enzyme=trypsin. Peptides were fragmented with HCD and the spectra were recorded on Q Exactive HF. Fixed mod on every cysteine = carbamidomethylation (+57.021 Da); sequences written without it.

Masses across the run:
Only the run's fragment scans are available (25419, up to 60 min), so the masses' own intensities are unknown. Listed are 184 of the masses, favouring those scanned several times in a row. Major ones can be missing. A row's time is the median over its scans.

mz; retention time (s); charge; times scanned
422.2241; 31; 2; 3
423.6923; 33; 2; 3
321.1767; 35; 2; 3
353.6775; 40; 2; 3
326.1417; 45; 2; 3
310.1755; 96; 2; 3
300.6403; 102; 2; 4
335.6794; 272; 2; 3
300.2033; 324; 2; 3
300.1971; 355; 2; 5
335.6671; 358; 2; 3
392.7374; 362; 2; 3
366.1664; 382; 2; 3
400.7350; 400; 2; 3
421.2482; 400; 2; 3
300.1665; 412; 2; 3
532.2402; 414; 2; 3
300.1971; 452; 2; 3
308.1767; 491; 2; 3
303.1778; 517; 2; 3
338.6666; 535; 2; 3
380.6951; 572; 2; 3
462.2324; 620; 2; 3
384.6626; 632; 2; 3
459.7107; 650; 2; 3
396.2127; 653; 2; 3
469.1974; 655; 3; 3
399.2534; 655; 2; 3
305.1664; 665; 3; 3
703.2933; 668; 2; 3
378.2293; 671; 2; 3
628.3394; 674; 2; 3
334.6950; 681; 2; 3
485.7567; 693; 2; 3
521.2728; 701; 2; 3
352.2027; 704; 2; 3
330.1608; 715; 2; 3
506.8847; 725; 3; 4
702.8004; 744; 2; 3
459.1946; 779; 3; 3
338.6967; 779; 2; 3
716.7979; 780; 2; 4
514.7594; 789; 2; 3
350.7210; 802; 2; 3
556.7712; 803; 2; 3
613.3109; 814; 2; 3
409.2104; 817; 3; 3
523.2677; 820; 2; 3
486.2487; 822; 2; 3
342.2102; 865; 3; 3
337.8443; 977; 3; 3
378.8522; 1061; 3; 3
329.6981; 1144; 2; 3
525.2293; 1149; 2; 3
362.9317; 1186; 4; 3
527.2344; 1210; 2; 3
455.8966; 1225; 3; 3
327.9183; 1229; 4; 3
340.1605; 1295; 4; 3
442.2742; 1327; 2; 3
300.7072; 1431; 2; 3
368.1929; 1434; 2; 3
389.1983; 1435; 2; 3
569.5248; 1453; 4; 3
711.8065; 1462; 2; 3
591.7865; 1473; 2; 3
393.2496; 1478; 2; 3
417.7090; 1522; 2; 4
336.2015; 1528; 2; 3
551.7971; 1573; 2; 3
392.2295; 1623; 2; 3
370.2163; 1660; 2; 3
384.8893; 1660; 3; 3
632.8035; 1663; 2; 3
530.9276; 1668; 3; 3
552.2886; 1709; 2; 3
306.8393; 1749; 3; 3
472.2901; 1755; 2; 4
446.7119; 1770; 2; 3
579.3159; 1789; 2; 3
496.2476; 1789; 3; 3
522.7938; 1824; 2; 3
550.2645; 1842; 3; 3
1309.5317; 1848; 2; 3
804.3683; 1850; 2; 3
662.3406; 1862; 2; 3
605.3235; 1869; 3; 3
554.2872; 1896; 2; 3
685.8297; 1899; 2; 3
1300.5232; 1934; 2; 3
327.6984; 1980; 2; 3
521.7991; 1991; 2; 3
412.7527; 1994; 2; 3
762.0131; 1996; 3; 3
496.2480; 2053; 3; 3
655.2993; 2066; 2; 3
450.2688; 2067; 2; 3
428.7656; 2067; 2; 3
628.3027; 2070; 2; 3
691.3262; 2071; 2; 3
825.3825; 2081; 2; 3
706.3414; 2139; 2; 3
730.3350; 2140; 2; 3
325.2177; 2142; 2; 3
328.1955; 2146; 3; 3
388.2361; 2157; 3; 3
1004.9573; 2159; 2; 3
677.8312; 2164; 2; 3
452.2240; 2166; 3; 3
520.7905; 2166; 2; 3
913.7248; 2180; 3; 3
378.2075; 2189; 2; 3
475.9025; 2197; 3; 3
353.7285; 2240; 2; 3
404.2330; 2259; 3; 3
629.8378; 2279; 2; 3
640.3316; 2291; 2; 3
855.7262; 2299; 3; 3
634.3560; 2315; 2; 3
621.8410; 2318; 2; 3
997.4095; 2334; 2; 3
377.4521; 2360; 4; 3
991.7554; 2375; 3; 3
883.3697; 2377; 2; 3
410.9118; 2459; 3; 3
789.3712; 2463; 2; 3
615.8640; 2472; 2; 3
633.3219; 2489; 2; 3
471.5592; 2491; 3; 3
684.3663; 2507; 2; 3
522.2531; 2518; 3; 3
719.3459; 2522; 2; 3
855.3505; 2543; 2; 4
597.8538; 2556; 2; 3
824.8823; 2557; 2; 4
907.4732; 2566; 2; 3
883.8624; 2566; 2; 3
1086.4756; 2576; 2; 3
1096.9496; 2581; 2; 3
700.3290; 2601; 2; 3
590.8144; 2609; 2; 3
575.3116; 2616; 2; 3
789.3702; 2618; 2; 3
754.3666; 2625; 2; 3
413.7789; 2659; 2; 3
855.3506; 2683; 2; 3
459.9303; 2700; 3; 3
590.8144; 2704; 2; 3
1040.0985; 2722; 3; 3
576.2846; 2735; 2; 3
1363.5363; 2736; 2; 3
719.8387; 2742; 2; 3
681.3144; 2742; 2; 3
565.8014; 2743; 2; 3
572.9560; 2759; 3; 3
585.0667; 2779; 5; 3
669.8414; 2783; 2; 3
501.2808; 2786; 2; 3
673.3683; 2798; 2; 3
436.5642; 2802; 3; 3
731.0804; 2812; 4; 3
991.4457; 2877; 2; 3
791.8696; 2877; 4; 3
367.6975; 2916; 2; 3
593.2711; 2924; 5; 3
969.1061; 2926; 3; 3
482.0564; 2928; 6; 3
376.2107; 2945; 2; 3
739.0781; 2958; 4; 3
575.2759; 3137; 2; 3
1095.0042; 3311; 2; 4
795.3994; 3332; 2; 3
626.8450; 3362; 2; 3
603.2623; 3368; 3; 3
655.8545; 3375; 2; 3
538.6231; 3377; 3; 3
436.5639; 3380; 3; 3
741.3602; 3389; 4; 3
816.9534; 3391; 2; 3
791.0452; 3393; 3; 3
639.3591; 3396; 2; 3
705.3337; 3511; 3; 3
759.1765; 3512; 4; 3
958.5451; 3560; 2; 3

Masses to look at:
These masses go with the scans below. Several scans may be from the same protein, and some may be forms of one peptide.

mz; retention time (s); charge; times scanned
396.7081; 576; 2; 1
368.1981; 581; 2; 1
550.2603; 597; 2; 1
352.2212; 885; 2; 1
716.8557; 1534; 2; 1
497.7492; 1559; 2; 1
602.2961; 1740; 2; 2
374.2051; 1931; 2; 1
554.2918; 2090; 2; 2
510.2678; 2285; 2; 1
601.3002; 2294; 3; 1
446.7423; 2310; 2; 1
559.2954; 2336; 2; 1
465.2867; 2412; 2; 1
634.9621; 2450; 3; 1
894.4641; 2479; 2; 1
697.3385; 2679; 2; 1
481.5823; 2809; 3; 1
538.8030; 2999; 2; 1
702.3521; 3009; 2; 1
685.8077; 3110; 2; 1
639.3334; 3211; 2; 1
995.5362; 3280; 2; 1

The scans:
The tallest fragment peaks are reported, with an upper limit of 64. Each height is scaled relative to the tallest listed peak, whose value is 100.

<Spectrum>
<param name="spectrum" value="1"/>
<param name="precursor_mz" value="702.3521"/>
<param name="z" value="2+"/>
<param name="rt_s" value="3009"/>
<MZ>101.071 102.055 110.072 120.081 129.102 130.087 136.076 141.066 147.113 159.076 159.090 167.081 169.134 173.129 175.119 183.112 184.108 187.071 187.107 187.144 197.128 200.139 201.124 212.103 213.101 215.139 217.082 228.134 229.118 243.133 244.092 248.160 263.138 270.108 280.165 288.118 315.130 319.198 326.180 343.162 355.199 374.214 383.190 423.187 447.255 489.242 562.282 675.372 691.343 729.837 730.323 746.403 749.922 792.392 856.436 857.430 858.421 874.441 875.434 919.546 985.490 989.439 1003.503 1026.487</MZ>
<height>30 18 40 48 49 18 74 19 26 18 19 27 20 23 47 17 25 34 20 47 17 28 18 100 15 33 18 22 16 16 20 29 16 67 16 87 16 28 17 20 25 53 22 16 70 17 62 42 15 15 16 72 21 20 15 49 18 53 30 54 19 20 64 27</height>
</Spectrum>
Match: ADTLEQAIDGAATK
Match probability: 0.99
Next best: none in contention
Identified fragments: immonium Q 101.071, immonium E 102.055, y1-H2O 129.102, y1-NH3 130.087, y1 147.113, a2 159.076, b2 187.071, internal DGA 244.092, y2 248.160, b3-H2O 270.108, b3 288.118, internal DGAA 315.130, y3 319.198, b4-H2O 383.190, y5 447.255, y6 562.282, y7 675.372, y8 746.403, y9-NH3 857.430, y10-H2O 985.490, y10 1003.503

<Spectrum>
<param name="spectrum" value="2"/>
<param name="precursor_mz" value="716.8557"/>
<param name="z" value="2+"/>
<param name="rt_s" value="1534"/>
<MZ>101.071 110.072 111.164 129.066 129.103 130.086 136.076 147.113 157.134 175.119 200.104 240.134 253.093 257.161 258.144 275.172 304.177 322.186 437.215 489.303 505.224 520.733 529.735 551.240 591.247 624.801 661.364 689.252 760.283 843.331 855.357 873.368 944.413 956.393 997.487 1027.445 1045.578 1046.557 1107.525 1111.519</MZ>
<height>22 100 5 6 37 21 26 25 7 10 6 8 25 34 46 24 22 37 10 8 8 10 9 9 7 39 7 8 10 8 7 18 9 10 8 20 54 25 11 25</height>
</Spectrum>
Match: ALHDDGTYATIQK
Match probability: 0.99
Next best: none in contention
Identified fragments: immonium Q 101.071, immonium H 110.072, y1-H2O 129.103, y1-NH3 130.086, immonium Y 136.076, y1 147.113, a2 157.134, internal HD 253.093, y2-H2O 257.161, y2-NH3 258.144, y2 275.172, b3-H2O 304.177, b3 322.186, b4 437.215, y4 489.303, b6-H2O 591.247, y11++ 624.801, b8-H2O 855.357, b8 873.368, b9 944.413, b10-H2O 1027.445, y10 1111.519

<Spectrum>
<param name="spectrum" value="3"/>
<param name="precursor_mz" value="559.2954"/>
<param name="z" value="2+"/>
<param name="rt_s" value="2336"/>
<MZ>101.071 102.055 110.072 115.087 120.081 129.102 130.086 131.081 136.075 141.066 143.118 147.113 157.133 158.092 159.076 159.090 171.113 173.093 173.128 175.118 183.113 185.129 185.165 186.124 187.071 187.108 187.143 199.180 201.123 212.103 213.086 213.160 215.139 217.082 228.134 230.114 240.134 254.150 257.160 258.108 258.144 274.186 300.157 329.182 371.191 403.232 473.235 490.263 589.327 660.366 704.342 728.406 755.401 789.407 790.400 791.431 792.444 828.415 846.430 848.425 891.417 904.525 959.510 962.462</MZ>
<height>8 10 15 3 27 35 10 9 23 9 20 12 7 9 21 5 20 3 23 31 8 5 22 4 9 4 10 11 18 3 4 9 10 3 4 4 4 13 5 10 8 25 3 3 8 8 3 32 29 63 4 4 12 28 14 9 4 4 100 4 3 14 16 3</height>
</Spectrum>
Match: unassigned

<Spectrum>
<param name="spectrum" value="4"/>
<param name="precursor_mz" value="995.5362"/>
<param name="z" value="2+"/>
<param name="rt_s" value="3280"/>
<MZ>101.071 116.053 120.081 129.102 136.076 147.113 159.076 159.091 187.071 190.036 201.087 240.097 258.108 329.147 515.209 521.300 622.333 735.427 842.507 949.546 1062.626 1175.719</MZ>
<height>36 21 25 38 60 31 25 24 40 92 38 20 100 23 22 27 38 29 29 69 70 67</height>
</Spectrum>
Match: DAAEQAQTLLTILTTATTK
Match probability: 0.99
Next best: none in contention
Identified fragments: immonium Q 101.071, y1-H2O 129.102, y1 147.113, a2 159.076, b2 187.071, internal AE 201.087, b3-H2O 240.097, b3 258.108, internal AEQ 329.147, b5 515.209, y5 521.300, y6 622.333, y7 735.427, y9 949.546, y10 1062.626, y11 1175.719

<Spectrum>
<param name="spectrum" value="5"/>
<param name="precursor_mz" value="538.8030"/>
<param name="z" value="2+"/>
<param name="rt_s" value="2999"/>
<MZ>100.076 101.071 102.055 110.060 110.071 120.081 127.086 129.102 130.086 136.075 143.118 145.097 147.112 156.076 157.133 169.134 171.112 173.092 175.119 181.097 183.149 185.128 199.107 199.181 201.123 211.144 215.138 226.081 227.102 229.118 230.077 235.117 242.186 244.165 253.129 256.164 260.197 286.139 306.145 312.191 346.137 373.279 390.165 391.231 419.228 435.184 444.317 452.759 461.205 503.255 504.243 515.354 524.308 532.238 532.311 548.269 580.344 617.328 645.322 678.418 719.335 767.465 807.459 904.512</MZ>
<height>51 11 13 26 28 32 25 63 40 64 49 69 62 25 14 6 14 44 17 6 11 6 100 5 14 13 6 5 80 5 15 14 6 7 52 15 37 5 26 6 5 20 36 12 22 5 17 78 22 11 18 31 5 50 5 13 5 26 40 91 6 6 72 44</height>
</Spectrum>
Match: ATPEYAALLK
Match probability: 0.99
Next best: none in contention
Identified fragments: immonium E 102.055, y1-H2O 129.102, y1-NH3 130.086, immonium Y 136.075, a2 145.097, y1 147.112, b2 173.092, y2-H2O 242.186, internal AAL 256.164, y2 260.197, internal YAA 306.145, y3 373.279, internal PEY 390.165, internal YAAL 419.228, internal EYAA 435.184, y4 444.317, y8++ 452.759, internal PEYA 461.205, y5 515.354, internal PEYAA 532.238, internal PEYAAL 645.322, y6 678.418, y7 807.459, y8 904.512

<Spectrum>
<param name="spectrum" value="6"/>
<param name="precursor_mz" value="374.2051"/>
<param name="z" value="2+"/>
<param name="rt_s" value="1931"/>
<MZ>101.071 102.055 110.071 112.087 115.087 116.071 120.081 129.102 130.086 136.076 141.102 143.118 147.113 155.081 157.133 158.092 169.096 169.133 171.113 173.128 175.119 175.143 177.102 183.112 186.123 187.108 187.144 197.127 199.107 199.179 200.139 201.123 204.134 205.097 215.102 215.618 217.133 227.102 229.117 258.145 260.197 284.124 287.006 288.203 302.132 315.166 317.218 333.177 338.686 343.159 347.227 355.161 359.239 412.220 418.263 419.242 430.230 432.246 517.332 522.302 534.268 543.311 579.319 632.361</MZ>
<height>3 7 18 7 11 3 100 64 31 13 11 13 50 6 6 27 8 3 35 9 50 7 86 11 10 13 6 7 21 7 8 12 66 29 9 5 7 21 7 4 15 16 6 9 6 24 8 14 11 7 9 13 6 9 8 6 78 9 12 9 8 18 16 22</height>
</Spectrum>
Match: GFIPEGK
Match probability: 0.95
Next best: none in contention
Identified fragments: immonium E 102.055, immonium F 120.081, y1-H2O 129.102, y1-NH3 130.086, y1 147.113, a2 177.102, y2-H2O 186.123, y2-NH3 187.108, internal PE-CO 199.107, y2 204.134, b2 205.097, y4++ 215.618, internal PE 227.102, internal PEG 284.124, y3-H2O 315.166, y3 333.177, y4-H2O 412.220, y4 430.230, y5 543.311

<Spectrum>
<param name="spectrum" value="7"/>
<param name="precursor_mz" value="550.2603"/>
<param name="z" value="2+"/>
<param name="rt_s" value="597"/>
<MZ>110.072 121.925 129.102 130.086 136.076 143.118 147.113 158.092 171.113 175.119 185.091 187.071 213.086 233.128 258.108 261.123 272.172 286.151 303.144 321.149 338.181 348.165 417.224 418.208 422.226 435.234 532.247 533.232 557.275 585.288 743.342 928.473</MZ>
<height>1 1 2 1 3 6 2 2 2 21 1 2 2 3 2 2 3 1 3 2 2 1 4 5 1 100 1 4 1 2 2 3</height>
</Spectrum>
Match: DAAVADTGHSR
Match probability: 0.99
Next best: none in contention
Identified fragments: immonium H 110.072, y1-NH3 158.092, y1 175.119, b2 187.071, b3 258.108, y5 557.275, y7 743.342

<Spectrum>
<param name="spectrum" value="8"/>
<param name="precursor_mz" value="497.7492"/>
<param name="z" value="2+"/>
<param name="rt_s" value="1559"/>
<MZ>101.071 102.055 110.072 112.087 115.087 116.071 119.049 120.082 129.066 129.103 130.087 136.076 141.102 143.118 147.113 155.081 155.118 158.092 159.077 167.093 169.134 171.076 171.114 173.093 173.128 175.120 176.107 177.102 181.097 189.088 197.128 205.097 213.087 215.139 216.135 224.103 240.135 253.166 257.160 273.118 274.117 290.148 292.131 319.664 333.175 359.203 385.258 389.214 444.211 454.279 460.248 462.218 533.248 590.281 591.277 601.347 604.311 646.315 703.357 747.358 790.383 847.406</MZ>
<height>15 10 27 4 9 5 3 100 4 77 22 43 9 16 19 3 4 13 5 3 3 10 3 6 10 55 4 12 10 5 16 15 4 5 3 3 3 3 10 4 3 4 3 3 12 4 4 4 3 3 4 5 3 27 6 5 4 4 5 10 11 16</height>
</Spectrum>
Match: FGSIGAEGEK
Match probability: 0.90
Next best: none in contention
Identified fragments: immonium E 102.055, immonium F 120.082, y1-H2O 129.103, y1-NH3 130.087, y1 147.113, a2 177.102, b2 205.097, b3-H2O 274.117, b3 292.131, y3 333.175, y4-H2O 444.211, y4 462.218, y5 533.248, y6 590.281, y7 703.357, y8 790.383, y9 847.406

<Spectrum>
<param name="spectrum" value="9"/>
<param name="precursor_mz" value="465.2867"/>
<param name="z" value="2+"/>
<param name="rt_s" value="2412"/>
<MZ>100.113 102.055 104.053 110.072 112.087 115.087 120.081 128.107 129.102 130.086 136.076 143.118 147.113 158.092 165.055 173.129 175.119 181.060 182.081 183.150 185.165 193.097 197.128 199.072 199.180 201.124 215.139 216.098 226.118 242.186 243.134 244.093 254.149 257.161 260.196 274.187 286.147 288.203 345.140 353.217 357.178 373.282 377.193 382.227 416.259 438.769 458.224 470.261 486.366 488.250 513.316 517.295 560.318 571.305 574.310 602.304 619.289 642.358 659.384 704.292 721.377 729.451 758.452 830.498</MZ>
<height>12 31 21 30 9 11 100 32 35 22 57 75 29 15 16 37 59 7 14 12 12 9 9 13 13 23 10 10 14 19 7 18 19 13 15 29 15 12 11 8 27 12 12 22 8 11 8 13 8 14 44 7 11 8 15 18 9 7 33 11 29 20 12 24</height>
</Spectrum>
Match: VTNELLLK
Match probability: 0.90
Next best: none in contention
Identified fragments: immonium E 102.055, y1-H2O 129.102, y1-NH3 130.086, y1 147.113, a2 173.129, b2 201.124, y2-H2O 242.186, y2 260.196, y3 373.282, y4 486.366, y6 729.451, y7 830.498

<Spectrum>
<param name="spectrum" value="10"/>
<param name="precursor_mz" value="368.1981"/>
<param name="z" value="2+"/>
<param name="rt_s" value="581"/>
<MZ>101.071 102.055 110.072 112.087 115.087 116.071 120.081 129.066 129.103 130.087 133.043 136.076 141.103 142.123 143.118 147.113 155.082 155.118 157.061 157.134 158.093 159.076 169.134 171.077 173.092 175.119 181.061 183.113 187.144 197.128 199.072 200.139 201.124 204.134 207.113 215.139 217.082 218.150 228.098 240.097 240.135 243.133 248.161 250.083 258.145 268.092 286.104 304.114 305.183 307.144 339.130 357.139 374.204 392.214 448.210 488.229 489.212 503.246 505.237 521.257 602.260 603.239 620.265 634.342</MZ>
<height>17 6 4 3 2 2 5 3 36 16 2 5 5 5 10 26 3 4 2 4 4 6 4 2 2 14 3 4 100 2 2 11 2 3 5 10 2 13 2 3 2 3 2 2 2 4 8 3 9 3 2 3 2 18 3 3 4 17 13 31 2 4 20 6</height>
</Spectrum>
Match: TLESSAK
Match probability: 0.98
Next best: none in contention
Identified fragments: immonium E 102.055, y1-H2O 129.103, y1-NH3 130.087, y1 147.113, internal SA 159.076, a2 187.144, b2-H2O 197.128, internal ES-H2O 199.072, y2-H2O 200.139, y2-NH3 201.124, b2 215.139, internal ES 217.082, y2 218.150, internal LE 243.133, internal ESS-H2O 286.104, internal ESS 304.114, y3 305.183, y4-H2O 374.204, y4 392.214, y5-H2O 503.246, y5 521.257, y6 634.342

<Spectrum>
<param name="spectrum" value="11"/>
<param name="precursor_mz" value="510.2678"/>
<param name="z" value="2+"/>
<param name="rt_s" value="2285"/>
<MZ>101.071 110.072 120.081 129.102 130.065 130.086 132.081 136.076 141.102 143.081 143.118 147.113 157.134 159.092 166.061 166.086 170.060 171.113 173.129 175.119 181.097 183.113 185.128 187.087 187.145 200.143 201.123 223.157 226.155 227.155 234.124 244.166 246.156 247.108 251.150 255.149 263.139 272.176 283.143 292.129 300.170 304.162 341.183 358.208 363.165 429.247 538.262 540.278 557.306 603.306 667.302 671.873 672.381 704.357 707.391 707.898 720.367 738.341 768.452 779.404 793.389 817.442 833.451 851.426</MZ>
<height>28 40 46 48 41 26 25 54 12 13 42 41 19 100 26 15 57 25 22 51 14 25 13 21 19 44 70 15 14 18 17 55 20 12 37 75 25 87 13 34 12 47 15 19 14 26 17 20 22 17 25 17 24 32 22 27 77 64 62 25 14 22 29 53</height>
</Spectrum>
Match: WLYQANPK
Match probability: 0.99
Next best: none in contention
Identified fragments: immonium Q 101.071, y1-H2O 129.102, y1-NH3 130.086, immonium Y 136.076, y1 147.113, immonium W 159.092, y2-H2O 226.155, y2 244.166, a2 272.176, b2 300.170, y3-NH3 341.183, y3 358.208, internal YQA 363.165, y4 429.247, y5-NH3 540.278, y5 557.306, y6 720.367, y7 833.451

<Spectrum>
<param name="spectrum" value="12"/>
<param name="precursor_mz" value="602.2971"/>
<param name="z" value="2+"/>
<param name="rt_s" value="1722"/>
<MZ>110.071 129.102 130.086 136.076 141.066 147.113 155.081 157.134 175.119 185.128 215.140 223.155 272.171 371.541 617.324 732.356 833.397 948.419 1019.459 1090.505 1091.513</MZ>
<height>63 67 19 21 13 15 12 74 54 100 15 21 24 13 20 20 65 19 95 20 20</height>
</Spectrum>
Match: LAADTDEELAR
Match probability: 0.99
Next best: none in contention
Identified fragments: a2 157.134, y1 175.119, b2 185.128, y5 617.324, y6 732.356, y7 833.397, y8 948.419, y9 1019.459, y10 1090.505, y10 13C 1091.513

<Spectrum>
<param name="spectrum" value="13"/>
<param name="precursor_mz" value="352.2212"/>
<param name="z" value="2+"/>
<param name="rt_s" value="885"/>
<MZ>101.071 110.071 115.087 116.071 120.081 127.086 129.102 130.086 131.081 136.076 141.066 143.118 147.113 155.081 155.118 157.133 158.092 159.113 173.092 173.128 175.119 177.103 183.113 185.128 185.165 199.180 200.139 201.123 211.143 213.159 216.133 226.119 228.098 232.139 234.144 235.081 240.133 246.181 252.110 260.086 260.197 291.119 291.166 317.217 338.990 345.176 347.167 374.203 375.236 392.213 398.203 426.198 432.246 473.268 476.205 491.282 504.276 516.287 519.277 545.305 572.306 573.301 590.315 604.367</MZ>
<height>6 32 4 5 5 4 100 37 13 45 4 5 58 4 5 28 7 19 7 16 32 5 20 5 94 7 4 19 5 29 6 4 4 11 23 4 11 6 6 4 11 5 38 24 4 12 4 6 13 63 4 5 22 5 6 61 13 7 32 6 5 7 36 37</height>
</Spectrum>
Match: VLVTGSK
Match probability: 0.99
Next best: none in contention
Identified fragments: y1-H2O 129.102, y1-NH3 130.086, y1 147.113, internal VT-CO 173.128, internal VT-H2O 183.113, a2 185.165, internal VT 201.123, b2 213.159, y2-H2O 216.133, y2 234.144, y3 291.166, internal VTGS 345.176, y4-H2O 374.203, y4 392.213, y5-H2O 473.268, y5 491.282, y6 604.367

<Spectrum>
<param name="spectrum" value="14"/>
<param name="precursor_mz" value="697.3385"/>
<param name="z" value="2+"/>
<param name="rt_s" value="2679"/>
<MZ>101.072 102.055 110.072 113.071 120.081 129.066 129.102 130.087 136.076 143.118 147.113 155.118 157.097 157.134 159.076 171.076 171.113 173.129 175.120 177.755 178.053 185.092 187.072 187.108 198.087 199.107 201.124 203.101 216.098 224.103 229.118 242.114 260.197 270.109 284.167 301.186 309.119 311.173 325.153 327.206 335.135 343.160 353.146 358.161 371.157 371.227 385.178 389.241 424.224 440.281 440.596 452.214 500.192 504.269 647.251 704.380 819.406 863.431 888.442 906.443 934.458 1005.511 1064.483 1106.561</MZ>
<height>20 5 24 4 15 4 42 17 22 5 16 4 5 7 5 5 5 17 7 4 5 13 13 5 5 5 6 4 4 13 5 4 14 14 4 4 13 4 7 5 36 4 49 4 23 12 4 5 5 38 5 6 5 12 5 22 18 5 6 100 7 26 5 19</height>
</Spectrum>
Match: EGTTVSDSLDELK
Match probability: 0.99
Next best: none in contention
Identified fragments: a1 102.055, y1-H2O 129.102, y1-NH3 130.087, y1 147.113, a2 159.076, internal TV-CO 173.129, internal TT-H2O 185.092, b2 187.072, internal VS 187.108, internal TV 201.124, internal TT 203.101, internal LD 229.118, y2 260.197, b3-H2O 270.109, internal LDE 358.161, b4-H2O 371.157, y3-H2O 371.227, y3 389.241, y4 504.269, y6 704.380, y7 819.406, y8 906.443, y9 1005.511, y10 1106.561

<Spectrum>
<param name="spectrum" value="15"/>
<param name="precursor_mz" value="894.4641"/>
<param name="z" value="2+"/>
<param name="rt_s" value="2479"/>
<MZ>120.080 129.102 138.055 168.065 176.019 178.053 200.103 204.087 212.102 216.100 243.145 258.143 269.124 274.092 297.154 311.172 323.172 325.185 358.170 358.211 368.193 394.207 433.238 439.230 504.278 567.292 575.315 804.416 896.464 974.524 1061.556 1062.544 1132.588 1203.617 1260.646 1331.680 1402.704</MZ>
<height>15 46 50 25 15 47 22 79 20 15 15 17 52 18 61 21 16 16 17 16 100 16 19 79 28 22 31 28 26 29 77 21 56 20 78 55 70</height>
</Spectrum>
Match: AGASVAAGAASGITQAAGSAAK
Match probability: 0.99
Next best: none in contention
Identified fragments: y1-H2O 129.102, b3 200.103, internal ASV 258.143, b4-H2O 269.124, y4-H2O 358.211, b5-H2O 368.193, y5 433.238, b6-H2O 439.230, y6 504.278, b8-H2O 567.292, y7 575.315, y9 804.416, y11 974.524, y12 1061.556, y13 1132.588, y14 1203.617, y15 1260.646, y16 1331.680, y17 1402.704

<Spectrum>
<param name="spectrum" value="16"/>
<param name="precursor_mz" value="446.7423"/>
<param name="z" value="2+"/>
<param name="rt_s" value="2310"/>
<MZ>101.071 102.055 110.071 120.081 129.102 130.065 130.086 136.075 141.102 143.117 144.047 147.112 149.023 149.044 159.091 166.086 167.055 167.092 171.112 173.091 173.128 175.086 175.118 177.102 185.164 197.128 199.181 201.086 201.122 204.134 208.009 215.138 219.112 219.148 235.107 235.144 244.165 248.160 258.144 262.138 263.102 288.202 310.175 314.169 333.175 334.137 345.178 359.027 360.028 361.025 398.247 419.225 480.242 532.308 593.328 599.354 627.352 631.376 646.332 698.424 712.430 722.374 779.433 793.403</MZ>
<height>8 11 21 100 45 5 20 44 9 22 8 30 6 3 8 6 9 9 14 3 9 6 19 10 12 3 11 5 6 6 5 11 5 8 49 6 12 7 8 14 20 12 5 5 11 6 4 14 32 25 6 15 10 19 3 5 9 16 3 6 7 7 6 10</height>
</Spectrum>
Match: VAELFADK
Match probability: 0.99
Next best: none in contention
Identified fragments: immonium E 102.055, immonium F 120.081, y1-H2O 129.102, y1-NH3 130.086, a2 143.117, y1 147.112, b2 171.112, y2 262.138, internal AEL 314.169, y3 333.175, internal FAD 334.137, y4 480.242, y5 593.328, y6 722.374, y7 793.403

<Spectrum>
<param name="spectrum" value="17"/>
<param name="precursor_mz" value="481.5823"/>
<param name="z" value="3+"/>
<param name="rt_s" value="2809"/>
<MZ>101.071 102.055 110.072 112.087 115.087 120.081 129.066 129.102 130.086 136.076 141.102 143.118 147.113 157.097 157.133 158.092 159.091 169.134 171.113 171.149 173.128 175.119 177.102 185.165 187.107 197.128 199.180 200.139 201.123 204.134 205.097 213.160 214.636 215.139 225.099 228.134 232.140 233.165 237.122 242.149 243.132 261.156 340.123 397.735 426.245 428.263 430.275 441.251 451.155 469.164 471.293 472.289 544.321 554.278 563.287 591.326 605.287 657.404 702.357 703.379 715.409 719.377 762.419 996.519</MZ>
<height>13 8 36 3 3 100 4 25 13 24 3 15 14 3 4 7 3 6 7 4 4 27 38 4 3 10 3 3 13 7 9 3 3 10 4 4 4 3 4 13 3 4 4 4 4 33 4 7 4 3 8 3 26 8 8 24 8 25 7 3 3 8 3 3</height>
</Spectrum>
Match: GFIEDSHLNIAAR
Match probability: 0.99
Next best: none in contention
Identified fragments: immonium E 102.055, immonium H 110.072, immonium R-NH3 112.087, immonium F 120.081, y1-NH3 158.092, y1 175.119, a2 177.102, internal LN-CO 200.139, b2 205.097, internal IE-CO 215.139, internal SH 225.099, internal LN 228.134, internal IE 243.132, internal DSH 340.123, y7++ 397.735, y4 430.275, y8++ 441.251, internal EDSH 469.164, y5 544.321, y10-H2O++ 554.278, y10++ 563.287, y6 657.404, y9 996.519

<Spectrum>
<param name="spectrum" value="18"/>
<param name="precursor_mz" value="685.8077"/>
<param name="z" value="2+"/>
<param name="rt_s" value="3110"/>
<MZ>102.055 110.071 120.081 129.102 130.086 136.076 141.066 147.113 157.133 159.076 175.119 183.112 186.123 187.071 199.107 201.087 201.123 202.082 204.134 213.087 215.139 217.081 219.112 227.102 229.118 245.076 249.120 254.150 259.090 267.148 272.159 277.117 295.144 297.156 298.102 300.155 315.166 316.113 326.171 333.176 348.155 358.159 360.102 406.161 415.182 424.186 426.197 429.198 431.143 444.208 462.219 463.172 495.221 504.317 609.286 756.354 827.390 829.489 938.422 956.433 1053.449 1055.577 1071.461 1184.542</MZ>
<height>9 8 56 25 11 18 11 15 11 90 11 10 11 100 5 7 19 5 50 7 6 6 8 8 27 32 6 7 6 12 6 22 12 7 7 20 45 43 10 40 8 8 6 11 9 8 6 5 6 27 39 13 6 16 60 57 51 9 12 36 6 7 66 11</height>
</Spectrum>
Match: no reliable match

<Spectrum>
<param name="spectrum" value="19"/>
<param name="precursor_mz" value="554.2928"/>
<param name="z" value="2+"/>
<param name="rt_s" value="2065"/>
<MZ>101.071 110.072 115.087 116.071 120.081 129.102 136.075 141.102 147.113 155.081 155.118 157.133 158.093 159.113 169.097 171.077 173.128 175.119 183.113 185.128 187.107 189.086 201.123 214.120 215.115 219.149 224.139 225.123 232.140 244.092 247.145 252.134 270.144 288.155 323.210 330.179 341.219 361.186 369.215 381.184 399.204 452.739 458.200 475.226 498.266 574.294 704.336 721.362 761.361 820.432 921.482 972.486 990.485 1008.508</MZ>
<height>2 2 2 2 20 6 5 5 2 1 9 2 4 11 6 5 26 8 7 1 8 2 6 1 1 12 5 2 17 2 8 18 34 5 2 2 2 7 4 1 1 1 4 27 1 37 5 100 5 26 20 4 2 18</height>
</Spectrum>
Match: VSTVFVNEGR
Match probability: 0.99
Next best: none in contention
Identified fragments: immonium F 120.081, y1-NH3 158.093, a2 159.113, b2-H2O 169.097, internal ST-H2O 171.077, internal TV-CO 173.128, y1 175.119, internal TV-H2O 183.113, b2 187.107, internal ST 189.086, internal TV 201.123, internal VN 214.120, y2-NH3 215.115, internal VF-CO 219.149, y2 232.140, internal NE 244.092, internal VF 247.145, b3-H2O 270.144, b3 288.155, y3 361.186, b4-H2O 369.215, y4-NH3 458.200, y4 475.226, y5 574.294, y6-NH3 704.336, y6 721.362, y7 820.432, y8 921.482, y9 1008.508

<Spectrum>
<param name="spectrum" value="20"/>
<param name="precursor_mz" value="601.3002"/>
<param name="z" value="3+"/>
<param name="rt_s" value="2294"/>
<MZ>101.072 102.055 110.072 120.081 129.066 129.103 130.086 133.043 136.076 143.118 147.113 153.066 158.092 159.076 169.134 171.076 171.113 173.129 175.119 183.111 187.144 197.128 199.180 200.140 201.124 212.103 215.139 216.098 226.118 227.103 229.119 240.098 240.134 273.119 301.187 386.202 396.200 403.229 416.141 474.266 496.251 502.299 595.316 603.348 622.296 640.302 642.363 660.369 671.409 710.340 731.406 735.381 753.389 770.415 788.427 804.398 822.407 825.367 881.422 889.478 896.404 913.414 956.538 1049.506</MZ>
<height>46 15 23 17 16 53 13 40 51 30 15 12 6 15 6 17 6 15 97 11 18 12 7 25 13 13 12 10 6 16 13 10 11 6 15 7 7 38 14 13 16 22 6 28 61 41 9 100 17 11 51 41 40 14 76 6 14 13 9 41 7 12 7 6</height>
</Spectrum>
Match: EQRPELCTGAGTVLDR
Match probability: 0.99
Next best: none in contention
Identified fragments: immonium Q 101.072, a1 102.055, internal GA 129.066, immonium C(cam) 133.043, y1-NH3 158.092, internal TG 159.076, internal TV-CO 173.129, y1 175.119, internal TV-H2O 183.111, internal TV 201.124, internal PE 227.103, internal LD 229.119, b2-H2O 240.098, y2-NH3 273.119, y3-NH3 386.202, b3-H2O 396.200, y3 403.229, y4 502.299, y5 603.348, b5-H2O 622.296, b5 640.302, y6-H2O 642.363, y6 660.369, y7 731.406, b6-H2O 735.381, b6 753.389, y8-H2O 770.415, y8 788.427, y9 889.478, b7 913.414, y10 1049.506

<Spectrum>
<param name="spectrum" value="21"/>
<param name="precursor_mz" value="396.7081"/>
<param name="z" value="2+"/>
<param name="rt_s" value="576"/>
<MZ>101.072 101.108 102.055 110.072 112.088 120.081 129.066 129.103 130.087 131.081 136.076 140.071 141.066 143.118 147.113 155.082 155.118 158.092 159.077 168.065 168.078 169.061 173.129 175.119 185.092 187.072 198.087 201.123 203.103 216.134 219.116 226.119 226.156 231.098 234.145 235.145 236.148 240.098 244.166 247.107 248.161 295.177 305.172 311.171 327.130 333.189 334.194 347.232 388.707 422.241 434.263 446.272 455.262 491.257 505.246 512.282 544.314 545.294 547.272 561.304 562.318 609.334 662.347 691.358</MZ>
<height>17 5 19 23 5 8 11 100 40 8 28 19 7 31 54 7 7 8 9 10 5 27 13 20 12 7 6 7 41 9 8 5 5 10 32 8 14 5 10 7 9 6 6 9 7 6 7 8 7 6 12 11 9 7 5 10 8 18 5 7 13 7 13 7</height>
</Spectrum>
Match: TEQSLSK
Match probability: 0.99
Next best: none in contention
Identified fragments: immonium Q 101.072, immonium K 101.108, immonium E 102.055, y1-H2O 129.103, y1-NH3 130.087, y1 147.113, a2 203.103, y2-H2O 216.134, b2 231.098, y2 234.145, y3 347.232, y4 434.263, y5-H2O 544.314, y5-NH3 545.294, y5 562.318, y6 691.358

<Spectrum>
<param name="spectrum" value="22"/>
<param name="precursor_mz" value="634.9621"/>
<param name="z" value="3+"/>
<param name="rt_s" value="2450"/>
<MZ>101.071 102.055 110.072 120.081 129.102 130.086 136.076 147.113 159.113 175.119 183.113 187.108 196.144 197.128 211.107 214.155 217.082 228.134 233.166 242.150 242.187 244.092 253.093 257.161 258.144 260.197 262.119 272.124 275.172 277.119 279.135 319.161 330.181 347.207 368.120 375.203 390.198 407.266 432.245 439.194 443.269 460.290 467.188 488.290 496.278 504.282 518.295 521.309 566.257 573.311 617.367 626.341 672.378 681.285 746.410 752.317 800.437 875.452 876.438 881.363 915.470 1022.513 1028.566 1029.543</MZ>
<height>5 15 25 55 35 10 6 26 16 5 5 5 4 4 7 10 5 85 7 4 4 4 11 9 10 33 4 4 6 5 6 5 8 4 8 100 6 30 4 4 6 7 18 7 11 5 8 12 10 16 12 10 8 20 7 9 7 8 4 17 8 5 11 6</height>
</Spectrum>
Match: HDDVVDAEFEEVKDQK
Match probability: 0.99
Next best: none in contention
Identified fragments: immonium Q 101.071, immonium E 102.055, immonium H 110.072, immonium F 120.081, y1-H2O 129.102, y1-NH3 130.086, y1 147.113, b2 253.093, y2-H2O 257.161, y2-NH3 258.144, y2 275.172, b3 368.120, y3 390.198, a4 439.194, b4 467.188, y4 518.295, b5 566.257, y5 617.367, b6 681.285, y6 746.410, b7 752.317, y7 875.452, b8 881.363, y8 1022.513

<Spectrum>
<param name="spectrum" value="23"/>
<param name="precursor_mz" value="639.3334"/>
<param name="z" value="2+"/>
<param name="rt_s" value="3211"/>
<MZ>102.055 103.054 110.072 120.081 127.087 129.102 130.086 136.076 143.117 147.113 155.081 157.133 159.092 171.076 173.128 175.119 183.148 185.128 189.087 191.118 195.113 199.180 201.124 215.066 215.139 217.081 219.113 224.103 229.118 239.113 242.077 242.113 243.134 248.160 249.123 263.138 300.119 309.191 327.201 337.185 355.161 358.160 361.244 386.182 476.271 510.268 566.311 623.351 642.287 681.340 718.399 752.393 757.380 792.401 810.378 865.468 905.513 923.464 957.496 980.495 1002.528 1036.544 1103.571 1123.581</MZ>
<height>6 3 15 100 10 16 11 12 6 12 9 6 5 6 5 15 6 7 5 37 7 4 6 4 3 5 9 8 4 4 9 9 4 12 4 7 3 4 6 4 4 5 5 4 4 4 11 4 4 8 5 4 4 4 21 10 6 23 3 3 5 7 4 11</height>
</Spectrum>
Match: GPSLLEDFIMR
Match probability: 0.99
Next best: none in contention
Identified fragments: immonium E 102.055, immonium F 120.081, a2 127.087, b2 155.081, internal SL-CO 173.128, y1 175.119, internal SL 201.124, internal LE-CO 215.139, b3-H2O 224.103, b3 242.113, internal LE 243.134, b4-H2O 337.185, internal LED 358.160, y8-NH3++ 510.268, y4 566.311, y5 681.340, y6 810.378, y7 923.464, y8 1036.544, y9 1123.581

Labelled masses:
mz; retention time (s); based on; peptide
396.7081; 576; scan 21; TEQSLSK
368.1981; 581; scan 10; TLESSAK
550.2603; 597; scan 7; DAAVADTGHSR
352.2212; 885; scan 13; VLVTGSK
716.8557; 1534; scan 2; ALHDDGTYATIQK
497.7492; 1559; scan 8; FGSIGAEGEK
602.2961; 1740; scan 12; LAADTDEELAR
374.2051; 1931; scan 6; GFIPEGK
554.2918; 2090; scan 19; VSTVFVNEGR
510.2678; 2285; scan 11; WLYQANPK
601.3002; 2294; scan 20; EQRPELCTGAGTVLDR
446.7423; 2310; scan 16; VAELFADK
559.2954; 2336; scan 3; unlabelled
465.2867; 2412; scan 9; VTNELLLK
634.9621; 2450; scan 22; HDDVVDAEFEEVKDQK
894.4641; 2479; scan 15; AGASVAAGAASGITQAAGSAAK
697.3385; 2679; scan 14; EGTTVSDSLDELK
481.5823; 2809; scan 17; GFIEDSHLNIAAR
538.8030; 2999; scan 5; ATPEYAALLK
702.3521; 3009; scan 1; ADTLEQAIDGAATK
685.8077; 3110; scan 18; unlabelled
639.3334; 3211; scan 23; GPSLLEDFIMR
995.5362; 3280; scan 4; DAAEQAQTLLTILTTATTK